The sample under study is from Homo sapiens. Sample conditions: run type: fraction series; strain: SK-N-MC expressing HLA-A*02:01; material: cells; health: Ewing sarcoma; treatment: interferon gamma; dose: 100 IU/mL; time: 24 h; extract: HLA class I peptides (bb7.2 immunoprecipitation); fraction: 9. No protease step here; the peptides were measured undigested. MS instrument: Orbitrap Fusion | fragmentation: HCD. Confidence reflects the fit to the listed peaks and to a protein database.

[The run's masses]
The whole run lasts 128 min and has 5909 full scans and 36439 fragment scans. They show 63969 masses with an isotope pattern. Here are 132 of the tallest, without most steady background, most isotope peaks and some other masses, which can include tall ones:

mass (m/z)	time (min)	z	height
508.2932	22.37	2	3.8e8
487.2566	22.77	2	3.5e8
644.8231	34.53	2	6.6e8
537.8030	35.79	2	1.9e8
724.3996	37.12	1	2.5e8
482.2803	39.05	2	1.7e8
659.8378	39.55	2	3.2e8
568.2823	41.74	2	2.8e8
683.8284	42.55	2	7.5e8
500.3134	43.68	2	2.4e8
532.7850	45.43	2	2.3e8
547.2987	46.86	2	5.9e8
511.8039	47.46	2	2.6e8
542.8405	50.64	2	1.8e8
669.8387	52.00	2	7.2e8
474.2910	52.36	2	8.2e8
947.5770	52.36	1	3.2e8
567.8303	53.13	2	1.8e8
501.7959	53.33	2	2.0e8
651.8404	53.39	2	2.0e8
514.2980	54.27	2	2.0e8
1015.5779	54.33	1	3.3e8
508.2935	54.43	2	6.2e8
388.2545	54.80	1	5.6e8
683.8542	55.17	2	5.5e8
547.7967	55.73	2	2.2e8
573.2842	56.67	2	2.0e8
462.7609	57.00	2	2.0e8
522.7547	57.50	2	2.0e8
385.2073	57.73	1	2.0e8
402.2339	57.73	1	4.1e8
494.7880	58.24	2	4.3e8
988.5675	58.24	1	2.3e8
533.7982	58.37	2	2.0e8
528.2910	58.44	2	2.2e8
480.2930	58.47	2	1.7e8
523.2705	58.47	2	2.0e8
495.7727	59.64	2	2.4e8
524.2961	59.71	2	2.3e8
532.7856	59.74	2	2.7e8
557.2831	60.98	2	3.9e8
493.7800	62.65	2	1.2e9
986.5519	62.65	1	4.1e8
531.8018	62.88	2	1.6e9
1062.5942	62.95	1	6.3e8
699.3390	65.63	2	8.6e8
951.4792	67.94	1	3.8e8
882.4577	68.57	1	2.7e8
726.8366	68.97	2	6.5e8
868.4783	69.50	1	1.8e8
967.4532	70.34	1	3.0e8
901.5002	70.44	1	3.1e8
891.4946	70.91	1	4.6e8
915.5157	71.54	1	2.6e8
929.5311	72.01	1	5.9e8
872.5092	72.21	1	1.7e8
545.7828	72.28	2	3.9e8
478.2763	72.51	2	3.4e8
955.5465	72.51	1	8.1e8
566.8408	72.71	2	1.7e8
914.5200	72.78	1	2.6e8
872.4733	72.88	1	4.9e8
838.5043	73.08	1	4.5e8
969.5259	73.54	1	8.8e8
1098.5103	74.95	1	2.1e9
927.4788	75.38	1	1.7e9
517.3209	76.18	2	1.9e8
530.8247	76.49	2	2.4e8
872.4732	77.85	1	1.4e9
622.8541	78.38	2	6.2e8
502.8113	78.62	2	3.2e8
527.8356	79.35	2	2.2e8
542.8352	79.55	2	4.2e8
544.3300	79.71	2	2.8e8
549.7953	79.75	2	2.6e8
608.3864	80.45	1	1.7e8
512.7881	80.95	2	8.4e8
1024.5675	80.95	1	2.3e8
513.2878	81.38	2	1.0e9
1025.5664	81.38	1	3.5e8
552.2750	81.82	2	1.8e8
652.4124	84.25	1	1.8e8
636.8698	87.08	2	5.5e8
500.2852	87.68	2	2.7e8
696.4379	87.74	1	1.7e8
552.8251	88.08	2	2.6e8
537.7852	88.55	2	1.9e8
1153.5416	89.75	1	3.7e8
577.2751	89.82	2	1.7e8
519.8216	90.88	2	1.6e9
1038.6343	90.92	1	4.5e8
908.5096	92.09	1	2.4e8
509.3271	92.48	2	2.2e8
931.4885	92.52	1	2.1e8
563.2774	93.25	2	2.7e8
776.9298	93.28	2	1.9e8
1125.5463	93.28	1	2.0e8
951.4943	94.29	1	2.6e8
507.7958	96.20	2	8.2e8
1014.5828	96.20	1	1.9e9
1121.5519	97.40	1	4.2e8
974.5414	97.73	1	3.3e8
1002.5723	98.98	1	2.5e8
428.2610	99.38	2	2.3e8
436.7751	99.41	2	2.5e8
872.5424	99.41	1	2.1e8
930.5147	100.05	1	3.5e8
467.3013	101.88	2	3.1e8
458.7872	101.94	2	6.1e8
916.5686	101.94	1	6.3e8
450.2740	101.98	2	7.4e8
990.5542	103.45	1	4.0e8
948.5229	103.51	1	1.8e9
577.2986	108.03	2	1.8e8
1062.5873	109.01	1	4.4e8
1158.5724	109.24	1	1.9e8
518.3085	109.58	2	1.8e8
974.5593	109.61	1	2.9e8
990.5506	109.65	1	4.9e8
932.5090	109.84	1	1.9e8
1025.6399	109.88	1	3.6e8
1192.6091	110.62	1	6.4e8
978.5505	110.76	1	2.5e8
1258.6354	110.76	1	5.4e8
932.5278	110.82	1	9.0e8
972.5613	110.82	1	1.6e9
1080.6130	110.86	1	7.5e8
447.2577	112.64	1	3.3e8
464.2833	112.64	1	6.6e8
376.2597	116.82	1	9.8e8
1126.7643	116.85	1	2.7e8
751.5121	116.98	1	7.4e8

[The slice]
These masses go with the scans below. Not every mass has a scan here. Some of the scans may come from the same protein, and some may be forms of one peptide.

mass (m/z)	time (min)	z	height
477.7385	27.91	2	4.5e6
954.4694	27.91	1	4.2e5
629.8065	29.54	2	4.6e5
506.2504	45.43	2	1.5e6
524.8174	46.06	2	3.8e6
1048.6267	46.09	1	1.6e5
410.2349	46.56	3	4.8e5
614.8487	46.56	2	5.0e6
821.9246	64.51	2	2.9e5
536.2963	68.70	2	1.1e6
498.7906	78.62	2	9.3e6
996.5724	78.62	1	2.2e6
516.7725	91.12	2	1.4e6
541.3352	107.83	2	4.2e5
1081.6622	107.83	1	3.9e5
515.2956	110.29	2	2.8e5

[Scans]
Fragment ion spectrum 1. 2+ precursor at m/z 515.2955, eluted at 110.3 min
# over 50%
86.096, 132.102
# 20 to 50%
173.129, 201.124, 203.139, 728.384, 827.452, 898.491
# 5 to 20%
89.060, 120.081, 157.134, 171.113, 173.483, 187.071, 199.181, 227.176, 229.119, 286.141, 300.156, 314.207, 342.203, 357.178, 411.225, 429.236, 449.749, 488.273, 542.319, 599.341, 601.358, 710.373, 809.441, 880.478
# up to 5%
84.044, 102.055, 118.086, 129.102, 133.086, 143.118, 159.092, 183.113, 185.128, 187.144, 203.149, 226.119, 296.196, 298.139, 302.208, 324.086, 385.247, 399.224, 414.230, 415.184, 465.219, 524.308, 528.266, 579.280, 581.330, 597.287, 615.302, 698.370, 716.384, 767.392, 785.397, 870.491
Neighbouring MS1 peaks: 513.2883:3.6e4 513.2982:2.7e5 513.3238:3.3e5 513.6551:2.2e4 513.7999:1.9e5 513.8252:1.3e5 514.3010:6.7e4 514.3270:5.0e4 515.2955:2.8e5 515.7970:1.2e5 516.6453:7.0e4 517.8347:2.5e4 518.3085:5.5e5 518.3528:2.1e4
Matched peaks:
132.102 y(1)
203.139 y(2)
302.208 y(3)
488.273 y(5)
601.358 y(6)
716.384 y(7)
201.124 b(2)
314.207 b(3)
429.236 b(4)
542.319 b(5)
599.341 b(6)
728.384 b(7)
827.452 b(8)
898.491 b(9)
185.128 y(2)-H2O
698.370 y(7)-H2O
183.113 b(2)-H2O
296.196 b(3)-H2O
411.225 b(4)-H2O
524.308 b(5)-H2O
581.330 b(6)-H2O
710.373 b(7)-H2O
809.441 b(8)-H2O
880.478 b(9)-H2O
173.129 a(2)
870.491 a(9)
143.118 LG-CO internal
171.113 LG internal
187.071 GE internal
199.181 LL-CO internal
227.176 LL internal
229.119 LD internal
286.141 DLG internal
300.156 LGE internal
342.203 LLD internal
357.178 GEVA internal
399.224 LDLG internal
415.184 DLGE internal
84.044 imm. E-H2O
86.096 imm. L/I
102.055 imm. E
Candidate peptides:
* SLLDLGEVAL, secure, 99%
Protein: Protein NLRC5 (NLRC5, Q86WI3)

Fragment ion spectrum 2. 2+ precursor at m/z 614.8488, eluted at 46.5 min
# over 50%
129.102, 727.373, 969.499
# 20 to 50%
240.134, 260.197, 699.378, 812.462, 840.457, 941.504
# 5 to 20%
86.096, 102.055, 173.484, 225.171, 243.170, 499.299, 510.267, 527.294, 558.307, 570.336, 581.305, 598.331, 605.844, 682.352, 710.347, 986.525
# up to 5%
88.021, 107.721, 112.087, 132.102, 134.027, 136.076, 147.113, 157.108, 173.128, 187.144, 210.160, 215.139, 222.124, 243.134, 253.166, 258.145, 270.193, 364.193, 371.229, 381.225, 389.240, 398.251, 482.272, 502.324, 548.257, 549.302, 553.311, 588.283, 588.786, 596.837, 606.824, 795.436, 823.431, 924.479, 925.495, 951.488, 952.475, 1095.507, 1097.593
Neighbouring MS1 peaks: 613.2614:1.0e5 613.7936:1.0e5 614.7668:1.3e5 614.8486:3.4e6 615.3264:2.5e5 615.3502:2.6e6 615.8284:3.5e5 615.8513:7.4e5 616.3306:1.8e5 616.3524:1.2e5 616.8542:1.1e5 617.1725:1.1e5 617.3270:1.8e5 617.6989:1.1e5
Matched peaks:
132.102 y(1)
260.197 y(2)
389.240 y(3)
502.324 y(4)
270.193 b(2)
398.251 b(3)
527.294 b(4)
598.331 b(5)
727.373 b(6)
364.193 b(6)++
840.457 b(7)
969.499 b(8)
1097.593 b(9)
549.302 b(9)++
243.170 y(2)-NH3
371.229 y(3)-H2O
253.166 b(2)-NH3
381.225 b(3)-NH3
510.267 b(4)-NH3
581.305 b(5)-NH3
710.347 b(6)-NH3
823.431 b(7)-NH3
951.488 b(8)-H2O
952.475 b(8)-NH3
499.299 a(4)
570.336 a(5)
699.378 a(6)
812.462 a(7)
941.504 a(8)
605.844 parent-H2O++
215.139 EL-CO internal
240.134 EK-H2O internal
243.134 EL internal
258.145 EK internal
86.096 imm. L/I
102.055 imm. E
112.087 imm. R-NH3
Candidate peptides:
* RLQEAELEKL, secure, 99%
Protein: Homeobox protein MSX-1 (MSX1, P28360) (or a close relative)

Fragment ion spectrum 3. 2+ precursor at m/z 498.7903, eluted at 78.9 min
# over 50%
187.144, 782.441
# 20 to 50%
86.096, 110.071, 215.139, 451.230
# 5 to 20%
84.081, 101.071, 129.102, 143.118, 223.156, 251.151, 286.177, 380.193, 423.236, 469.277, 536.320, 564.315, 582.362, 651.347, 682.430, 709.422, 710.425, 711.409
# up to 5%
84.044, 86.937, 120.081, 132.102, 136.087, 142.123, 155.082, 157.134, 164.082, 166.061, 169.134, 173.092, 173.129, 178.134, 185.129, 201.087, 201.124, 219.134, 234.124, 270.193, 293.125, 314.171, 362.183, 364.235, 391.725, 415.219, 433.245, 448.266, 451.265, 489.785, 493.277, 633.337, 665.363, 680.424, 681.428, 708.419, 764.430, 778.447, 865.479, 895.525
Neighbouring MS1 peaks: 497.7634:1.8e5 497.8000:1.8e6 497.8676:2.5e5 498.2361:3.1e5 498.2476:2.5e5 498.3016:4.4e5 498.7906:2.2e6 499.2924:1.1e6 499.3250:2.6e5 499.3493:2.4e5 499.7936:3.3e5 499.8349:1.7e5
Matched peaks:
132.102 y(1)
219.134 y(2)
469.277 y(4)
582.362 y(5)
711.409 y(6)
782.441 y(7)
391.725 y(7)++
895.525 y(8)
448.266 y(8)++
215.139 b(2)
286.177 b(3)
415.219 b(4)
665.363 b(6)
778.447 b(7)
865.479 b(8)
433.245 b(8)++
201.124 y(2)-H2O
451.265 y(4)-H2O
764.430 y(7)-H2O
187.144 a(2)
489.785 parent-H2O++
157.134 LA-CO internal
173.092 AE-CO internal
185.129 LA internal
201.087 AE internal
223.156 LH-CO internal
251.151 LH internal
314.171 LAE internal
362.183 ELH-H2O internal
364.235 LHI internal
380.193 ELH internal
451.230 AELH internal
493.277 ELHI internal
84.044 imm. E-H2O
86.096 imm. L/I
110.071 imm. H
Candidate peptides:
* TLAELHISL, secure, 99%
Protein: Protein NLRC5 (NLRC5, Q86WI3)

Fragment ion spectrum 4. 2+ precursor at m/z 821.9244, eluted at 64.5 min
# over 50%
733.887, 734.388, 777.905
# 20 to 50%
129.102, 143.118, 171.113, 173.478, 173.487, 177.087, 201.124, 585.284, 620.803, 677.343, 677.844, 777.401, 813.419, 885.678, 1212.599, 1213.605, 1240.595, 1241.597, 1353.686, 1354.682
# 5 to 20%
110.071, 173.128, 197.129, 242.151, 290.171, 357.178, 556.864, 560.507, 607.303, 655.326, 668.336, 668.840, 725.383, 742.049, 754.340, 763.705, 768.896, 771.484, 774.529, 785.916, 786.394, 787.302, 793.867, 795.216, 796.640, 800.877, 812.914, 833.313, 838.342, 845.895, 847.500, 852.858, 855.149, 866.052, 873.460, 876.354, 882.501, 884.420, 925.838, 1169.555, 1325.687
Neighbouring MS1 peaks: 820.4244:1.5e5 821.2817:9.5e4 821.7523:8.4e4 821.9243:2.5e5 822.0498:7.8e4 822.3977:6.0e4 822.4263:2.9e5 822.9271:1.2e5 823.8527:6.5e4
Matched peaks:
177.087 y(2)
290.171 y(3)
171.113 b(2)
242.151 b(3)
357.178 b(4)
1169.555 b(12)
585.284 b(12)++
1240.595 b(13)
620.803 b(13)++
1353.686 b(14)
677.343 b(14)++
733.887 b(15)++
777.401 b(16)++
668.336 b(14)-H2O++
768.896 b(16)-NH3++
143.118 a(2)
1212.599 a(13)
1325.687 a(14)
812.914 parent-H2O++
813.419 parent-NH3++
668.840 b(14)-H2O++ 13C
677.844 b(14)++ 13C
734.388 b(15)++ 13C
777.905 b(16)++ 13C
1213.605 a(13) 13C
1241.597 b(13) 13C
1354.682 b(14) 13C
Candidate peptides:
* GLADASGPRDTQALLSA, secure, 99%
Protein: Solute carrier family 26 member 6 (SLC26A6, Q9BXS9)

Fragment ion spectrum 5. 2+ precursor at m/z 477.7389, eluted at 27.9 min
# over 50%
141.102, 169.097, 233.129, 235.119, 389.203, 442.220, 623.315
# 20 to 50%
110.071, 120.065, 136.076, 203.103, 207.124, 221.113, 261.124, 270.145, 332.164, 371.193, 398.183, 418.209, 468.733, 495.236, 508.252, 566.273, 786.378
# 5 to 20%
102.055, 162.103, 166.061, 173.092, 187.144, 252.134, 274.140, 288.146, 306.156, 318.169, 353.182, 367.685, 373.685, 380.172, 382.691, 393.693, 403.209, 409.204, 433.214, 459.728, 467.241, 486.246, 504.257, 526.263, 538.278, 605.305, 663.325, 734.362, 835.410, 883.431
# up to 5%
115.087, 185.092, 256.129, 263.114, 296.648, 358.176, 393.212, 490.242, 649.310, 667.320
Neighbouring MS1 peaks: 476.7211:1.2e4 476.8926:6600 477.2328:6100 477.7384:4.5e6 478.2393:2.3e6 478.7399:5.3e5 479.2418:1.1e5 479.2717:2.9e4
Matched peaks:
120.065 y(1)
221.113 y(2)
389.203 y(4)
526.263 y(5)
623.315 y(6)
786.378 y(7)
393.693 y(7)++
883.431 y(8)
442.220 y(8)++
169.097 b(2)
332.164 b(3)
566.273 b(5)
663.325 b(6)
734.362 b(7)
367.685 b(7)++
835.410 b(8)
418.209 b(8)++
102.055 y(1)-H2O
203.103 y(2)-H2O
274.140 y(3)-H2O
371.193 y(4)-H2O
508.252 y(5)-H2O
605.305 y(6)-H2O
433.214 y(8)-H2O++
409.204 b(8)-H2O++
141.102 a(2)
538.278 a(5)
468.733 parent-H2O++
173.092 AT internal
207.124 PH-CO internal
233.129 PY-CO internal
235.119 PH internal
252.134 PAT-H2O internal
261.124 PY internal
270.145 PAT internal
306.156 HPA internal
358.176 PYP internal
398.183 YPH internal
403.209 PHPA internal
495.236 PYPH internal
504.257 PHPAT internal
110.071 imm. H
136.076 imm. Y
Candidate peptides:
* APYPHPATT, secure, 99%
Protein: Cyclic AMP-dependent transcription factor ATF-5 (ATF5, Q9Y2D1)

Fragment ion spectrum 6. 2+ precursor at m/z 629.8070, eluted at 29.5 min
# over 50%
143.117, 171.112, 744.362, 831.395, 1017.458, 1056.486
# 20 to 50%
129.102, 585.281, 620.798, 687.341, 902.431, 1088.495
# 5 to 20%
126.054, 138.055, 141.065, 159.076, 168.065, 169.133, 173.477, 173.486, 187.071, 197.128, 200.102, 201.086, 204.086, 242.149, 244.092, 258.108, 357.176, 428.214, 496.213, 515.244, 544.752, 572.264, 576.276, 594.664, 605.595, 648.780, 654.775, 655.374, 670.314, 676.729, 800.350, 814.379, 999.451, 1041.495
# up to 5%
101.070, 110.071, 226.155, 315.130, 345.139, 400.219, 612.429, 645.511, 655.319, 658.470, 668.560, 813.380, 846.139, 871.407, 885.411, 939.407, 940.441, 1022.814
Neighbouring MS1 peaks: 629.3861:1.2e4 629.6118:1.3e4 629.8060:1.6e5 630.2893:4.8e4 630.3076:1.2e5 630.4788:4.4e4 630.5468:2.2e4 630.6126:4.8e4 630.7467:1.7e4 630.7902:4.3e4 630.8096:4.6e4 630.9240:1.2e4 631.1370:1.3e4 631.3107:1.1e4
Against scan 4, this peptide measures about 384.23 Da lighter. The peaks in common include that scan's b(2), b(3), b(4) and b(12)++.
Matched peaks:
687.341 y(6)
744.362 y(7)
831.395 y(8)
902.431 y(9)
1017.458 y(10)
1088.495 y(11)
544.752 y(11)++
171.112 b(2)
242.149 b(3)
357.176 b(4)
428.214 b(5)
515.244 b(6)
572.264 b(7)
940.441 b(10)
1041.495 b(11)
585.281 b(12)++
200.102 y(2)-H2O
201.086 y(2)-NH3
670.314 y(6)-NH3
813.380 y(8)-H2O
885.411 y(9)-NH3
999.451 y(10)-H2O
576.276 b(12)-H2O++
143.117 a(2)
400.219 a(5)
620.798 parent-H2O++
141.065 AS-H2O internal
159.076 AS internal
187.071 AD internal
258.108 ADA internal
345.139 DTQ internal
101.070 imm. Q
Candidate peptides:
* GLADASGPRDTQA, secure, 99%
Protein: Solute carrier family 26 member 6 (SLC26A6, Q9BXS9)

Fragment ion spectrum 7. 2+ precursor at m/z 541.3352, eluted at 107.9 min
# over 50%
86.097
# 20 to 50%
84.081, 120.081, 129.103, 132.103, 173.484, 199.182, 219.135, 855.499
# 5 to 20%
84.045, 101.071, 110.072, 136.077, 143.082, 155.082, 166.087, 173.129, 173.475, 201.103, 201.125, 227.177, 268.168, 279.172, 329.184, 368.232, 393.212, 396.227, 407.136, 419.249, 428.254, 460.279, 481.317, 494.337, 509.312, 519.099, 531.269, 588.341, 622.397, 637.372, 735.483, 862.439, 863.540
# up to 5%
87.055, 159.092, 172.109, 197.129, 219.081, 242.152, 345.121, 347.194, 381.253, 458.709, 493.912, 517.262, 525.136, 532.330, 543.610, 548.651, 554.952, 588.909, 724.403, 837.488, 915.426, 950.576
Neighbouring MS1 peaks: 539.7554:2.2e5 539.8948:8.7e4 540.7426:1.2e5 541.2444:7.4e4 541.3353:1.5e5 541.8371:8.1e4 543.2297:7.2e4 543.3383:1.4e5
Matched peaks:
132.103 y(1)
219.135 y(2)
347.194 y(3)
460.279 y(4)
588.341 y(6)
855.499 y(9)
227.177 b(2)
381.253 b(4)
494.337 b(5)
622.397 b(7)
735.483 b(8)
863.540 b(9)
950.576 b(10)
201.125 y(2)-H2O
329.184 y(3)-H2O
837.488 y(9)-H2O
199.182 a(2)
532.330 parent-H2O++
155.082 PG internal
242.152 LQ internal
268.168 LPG internal
396.227 PGLGA internal
509.312 PGLGAL internal
84.045 imm. Q-NH3
86.097 imm. L/I
101.071 imm. Q
Candidate peptides:
* LLPGLGALQSL, secure, 99%
Protein: Protein NLRC5 (NLRC5, Q86WI3)

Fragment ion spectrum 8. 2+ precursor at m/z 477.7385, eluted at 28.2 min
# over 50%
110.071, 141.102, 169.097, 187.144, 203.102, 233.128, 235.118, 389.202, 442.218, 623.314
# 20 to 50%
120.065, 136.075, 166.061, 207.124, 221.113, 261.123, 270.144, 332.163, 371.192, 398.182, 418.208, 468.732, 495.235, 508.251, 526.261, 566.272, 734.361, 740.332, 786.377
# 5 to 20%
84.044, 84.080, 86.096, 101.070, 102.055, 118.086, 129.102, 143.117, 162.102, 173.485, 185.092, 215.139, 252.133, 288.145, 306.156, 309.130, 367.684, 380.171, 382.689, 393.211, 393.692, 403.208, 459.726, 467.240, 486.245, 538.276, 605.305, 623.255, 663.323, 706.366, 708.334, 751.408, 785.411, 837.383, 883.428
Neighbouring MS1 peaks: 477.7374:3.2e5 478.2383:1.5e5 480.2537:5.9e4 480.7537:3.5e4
The same precursor as scan 5 and at about the same time. Shared peaks include scan 5's y(2), y(4), y(5), y(6), y(7), y(7)++, y(8) and y(8)++.
Matched peaks:
120.065 y(1)
221.113 y(2)
389.202 y(4)
526.261 y(5)
623.314 y(6)
786.377 y(7)
393.692 y(7)++
883.428 y(8)
442.218 y(8)++
169.097 b(2)
332.163 b(3)
566.272 b(5)
663.323 b(6)
734.361 b(7)
367.684 b(7)++
418.208 b(8)++
102.055 y(1)-H2O
203.102 y(2)-H2O
371.192 y(4)-H2O
508.251 y(5)-H2O
605.305 y(6)-H2O
141.102 a(2)
538.276 a(5)
706.366 a(7)
468.732 parent-H2O++
207.124 PH-CO internal
233.128 PY-CO internal
235.118 PH internal
252.133 PAT-H2O internal
261.123 PY internal
270.144 PAT internal
306.156 HPA internal
398.182 YPH internal
403.208 PHPA internal
495.235 PYPH internal
110.071 imm. H
136.075 imm. Y
Candidate peptides:
* APYPHPATT, secure, 99%
Protein: Cyclic AMP-dependent transcription factor ATF-5 (ATF5, Q9Y2D1)

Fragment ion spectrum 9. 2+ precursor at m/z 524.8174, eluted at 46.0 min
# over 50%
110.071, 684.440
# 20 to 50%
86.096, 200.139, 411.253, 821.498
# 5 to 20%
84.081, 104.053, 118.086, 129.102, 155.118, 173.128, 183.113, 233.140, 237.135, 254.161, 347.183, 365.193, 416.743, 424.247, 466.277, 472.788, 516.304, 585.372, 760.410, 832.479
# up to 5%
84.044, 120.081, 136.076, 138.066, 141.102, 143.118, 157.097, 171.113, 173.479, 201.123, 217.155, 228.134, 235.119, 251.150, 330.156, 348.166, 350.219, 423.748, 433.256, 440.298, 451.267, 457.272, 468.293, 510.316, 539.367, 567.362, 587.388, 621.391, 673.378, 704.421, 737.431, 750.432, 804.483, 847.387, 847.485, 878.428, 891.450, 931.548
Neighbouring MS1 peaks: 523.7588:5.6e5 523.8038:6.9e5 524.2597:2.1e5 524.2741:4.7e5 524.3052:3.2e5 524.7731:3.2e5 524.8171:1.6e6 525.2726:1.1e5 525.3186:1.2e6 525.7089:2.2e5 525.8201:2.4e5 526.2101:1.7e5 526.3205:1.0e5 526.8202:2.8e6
Matched peaks:
118.086 y(1)
217.155 y(2)
587.388 y(5)
684.440 y(6)
821.498 y(7)
411.253 y(7)++
228.134 b(2)
365.193 b(3)
832.479 b(7)
416.743 b(7)++
931.548 b(8)
466.277 b(8)++
347.183 b(3)-H2O
348.166 b(3)-NH3
457.272 b(8)-H2O++
200.139 a(2)
804.483 a(7)
516.304 parent-NH3++
173.128 TV-CO internal
183.113 TV-H2O internal
201.123 TV internal
235.119 HP internal
251.150 LH internal
254.161 PR internal
468.293 PRLT internal
567.362 PRLTV internal
86.096 imm. L/I
110.071 imm. H
Candidate peptides:
* NLHPRLTVV, secure, 99%
Protein: E3 ubiquitin-protein ligase HECTD1 (HECTD1, Q9ULT8)
Likely co-fragmented peptide: GVMSYVRHV, charge 2, m/z 524.27; its peaks: b(2) 157.097, y(4) 510.316, y(5) 673.378, y(6) 760.410, y(7) 891.450

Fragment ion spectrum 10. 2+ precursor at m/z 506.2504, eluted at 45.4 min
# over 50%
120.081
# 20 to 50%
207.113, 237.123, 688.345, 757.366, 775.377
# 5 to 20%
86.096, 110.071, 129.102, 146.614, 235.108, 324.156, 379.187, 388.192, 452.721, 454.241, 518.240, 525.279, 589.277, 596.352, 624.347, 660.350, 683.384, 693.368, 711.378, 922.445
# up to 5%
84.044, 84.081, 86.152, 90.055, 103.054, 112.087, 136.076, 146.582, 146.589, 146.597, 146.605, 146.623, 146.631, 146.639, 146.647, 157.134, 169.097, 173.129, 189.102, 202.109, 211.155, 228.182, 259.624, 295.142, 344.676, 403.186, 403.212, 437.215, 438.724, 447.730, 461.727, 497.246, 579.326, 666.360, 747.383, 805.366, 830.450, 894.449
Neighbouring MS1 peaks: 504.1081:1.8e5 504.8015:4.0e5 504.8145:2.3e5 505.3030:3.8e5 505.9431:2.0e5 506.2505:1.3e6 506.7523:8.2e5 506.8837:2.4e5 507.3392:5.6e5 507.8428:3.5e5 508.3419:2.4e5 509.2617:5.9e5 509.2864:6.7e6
Matched peaks:
90.055 y(1)
237.123 y(2)
324.156 y(3)
403.212 b(3)
518.240 b(4)
259.624 b(4)++
589.277 b(5)
295.142 b(5)++
688.345 b(6)
344.676 b(6)++
775.377 b(7)
388.192 b(7)++
922.445 b(8)
461.727 b(8)++
454.241 b(4)-CH4SO
525.279 b(5)-CH4SO
624.347 b(6)-CH4SO
711.378 b(7)-CH4SO
757.366 b(7)-H2O
379.187 b(7)-H2O++
452.721 b(8)-H2O++
228.182 a(2)
660.350 a(6)
747.383 a(7)
894.449 a(8)
497.246 parent-H2O++
207.113 SF-CO internal
235.108 SF internal
112.087 imm. R-NH3
120.081 imm. F
Candidate peptides:
* RVM[Oxidation]DAVSFA, secure, 99%
Protein: MFS-type transporter SLC18B1 (SLC18B1, Q6NT16)

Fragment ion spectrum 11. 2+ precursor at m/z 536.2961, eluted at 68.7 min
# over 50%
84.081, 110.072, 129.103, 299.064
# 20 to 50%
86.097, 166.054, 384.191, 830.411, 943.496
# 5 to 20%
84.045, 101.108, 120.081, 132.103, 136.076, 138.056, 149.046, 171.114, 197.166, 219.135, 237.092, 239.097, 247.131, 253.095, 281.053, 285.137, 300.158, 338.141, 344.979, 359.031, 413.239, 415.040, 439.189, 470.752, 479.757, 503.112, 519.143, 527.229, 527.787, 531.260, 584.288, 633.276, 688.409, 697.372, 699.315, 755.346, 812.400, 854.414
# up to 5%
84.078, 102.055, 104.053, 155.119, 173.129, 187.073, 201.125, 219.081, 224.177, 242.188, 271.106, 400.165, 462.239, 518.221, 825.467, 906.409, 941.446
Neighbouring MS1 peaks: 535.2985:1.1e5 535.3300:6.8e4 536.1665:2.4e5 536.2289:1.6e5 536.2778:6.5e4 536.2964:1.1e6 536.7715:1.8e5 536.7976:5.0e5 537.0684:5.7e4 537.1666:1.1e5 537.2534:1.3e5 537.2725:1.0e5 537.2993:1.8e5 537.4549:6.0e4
Matched peaks:
132.103 y(1)
247.131 y(2)
384.191 y(3)
531.260 y(4)
830.411 y(7)
943.496 y(8)
242.188 b(2)
688.409 b(6)
825.467 b(7)
413.239 b(7)++
470.752 b(8)++
812.400 y(7)-H2O
224.177 b(2)-H2O
462.239 b(8)-NH3++
101.108 a(1)
527.787 parent-NH3++
300.158 LGE internal
400.165 FHD internal
84.045 imm. E-H2O
84.081 imm. K-NH3
86.097 imm. L/I
102.055 imm. E
110.072 imm. H
120.081 imm. F
Candidate peptides:
* KLGELFHDL, secure, 99%
Protein: Solute carrier family 26 member 6 (SLC26A6, Q9BXS9)

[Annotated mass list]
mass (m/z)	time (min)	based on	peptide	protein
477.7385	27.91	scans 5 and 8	APYPHPATT	ATF5
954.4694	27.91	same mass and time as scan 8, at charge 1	APYPHPATT	ATF5
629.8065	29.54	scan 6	GLADASGPRDTQA	SLC26A6
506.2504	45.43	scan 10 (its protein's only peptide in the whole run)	RVM[Oxidation]DAVSFA	SLC18B1 (rests on one peptide)
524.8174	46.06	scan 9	NLHPRLTVV	HECTD1
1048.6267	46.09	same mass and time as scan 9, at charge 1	NLHPRLTVV	HECTD1
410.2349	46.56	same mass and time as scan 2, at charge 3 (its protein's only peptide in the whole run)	RLQEAELEKL	MSX1 (or a close relative) (rests on one peptide)
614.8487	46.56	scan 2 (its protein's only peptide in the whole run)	RLQEAELEKL	MSX1 (or a close relative) (rests on one peptide)
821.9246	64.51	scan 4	GLADASGPRDTQALLSA	SLC26A6
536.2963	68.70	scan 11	KLGELFHDL	SLC26A6
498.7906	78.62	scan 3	TLAELHISL	NLRC5
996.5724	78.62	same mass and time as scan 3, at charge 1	TLAELHISL	NLRC5
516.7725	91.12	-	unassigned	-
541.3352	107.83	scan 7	LLPGLGALQSL	NLRC5
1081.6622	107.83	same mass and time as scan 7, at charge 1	LLPGLGALQSL	NLRC5
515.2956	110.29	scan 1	SLLDLGEVAL	NLRC5

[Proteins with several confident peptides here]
- Scans 1, 3 and 7: 3 peptides of Protein NLRC5 (NLRC5, Q86WI3). These scans cover residues 456-465, 927-935 and 1027-1037 of its 1866 residues.
- Scans 4, 6 and 11: 3 peptides of Solute carrier family 26 member 6 (SLC26A6, Q9BXS9). These scans cover residues 2-18 and 432-440 of its 759 residues.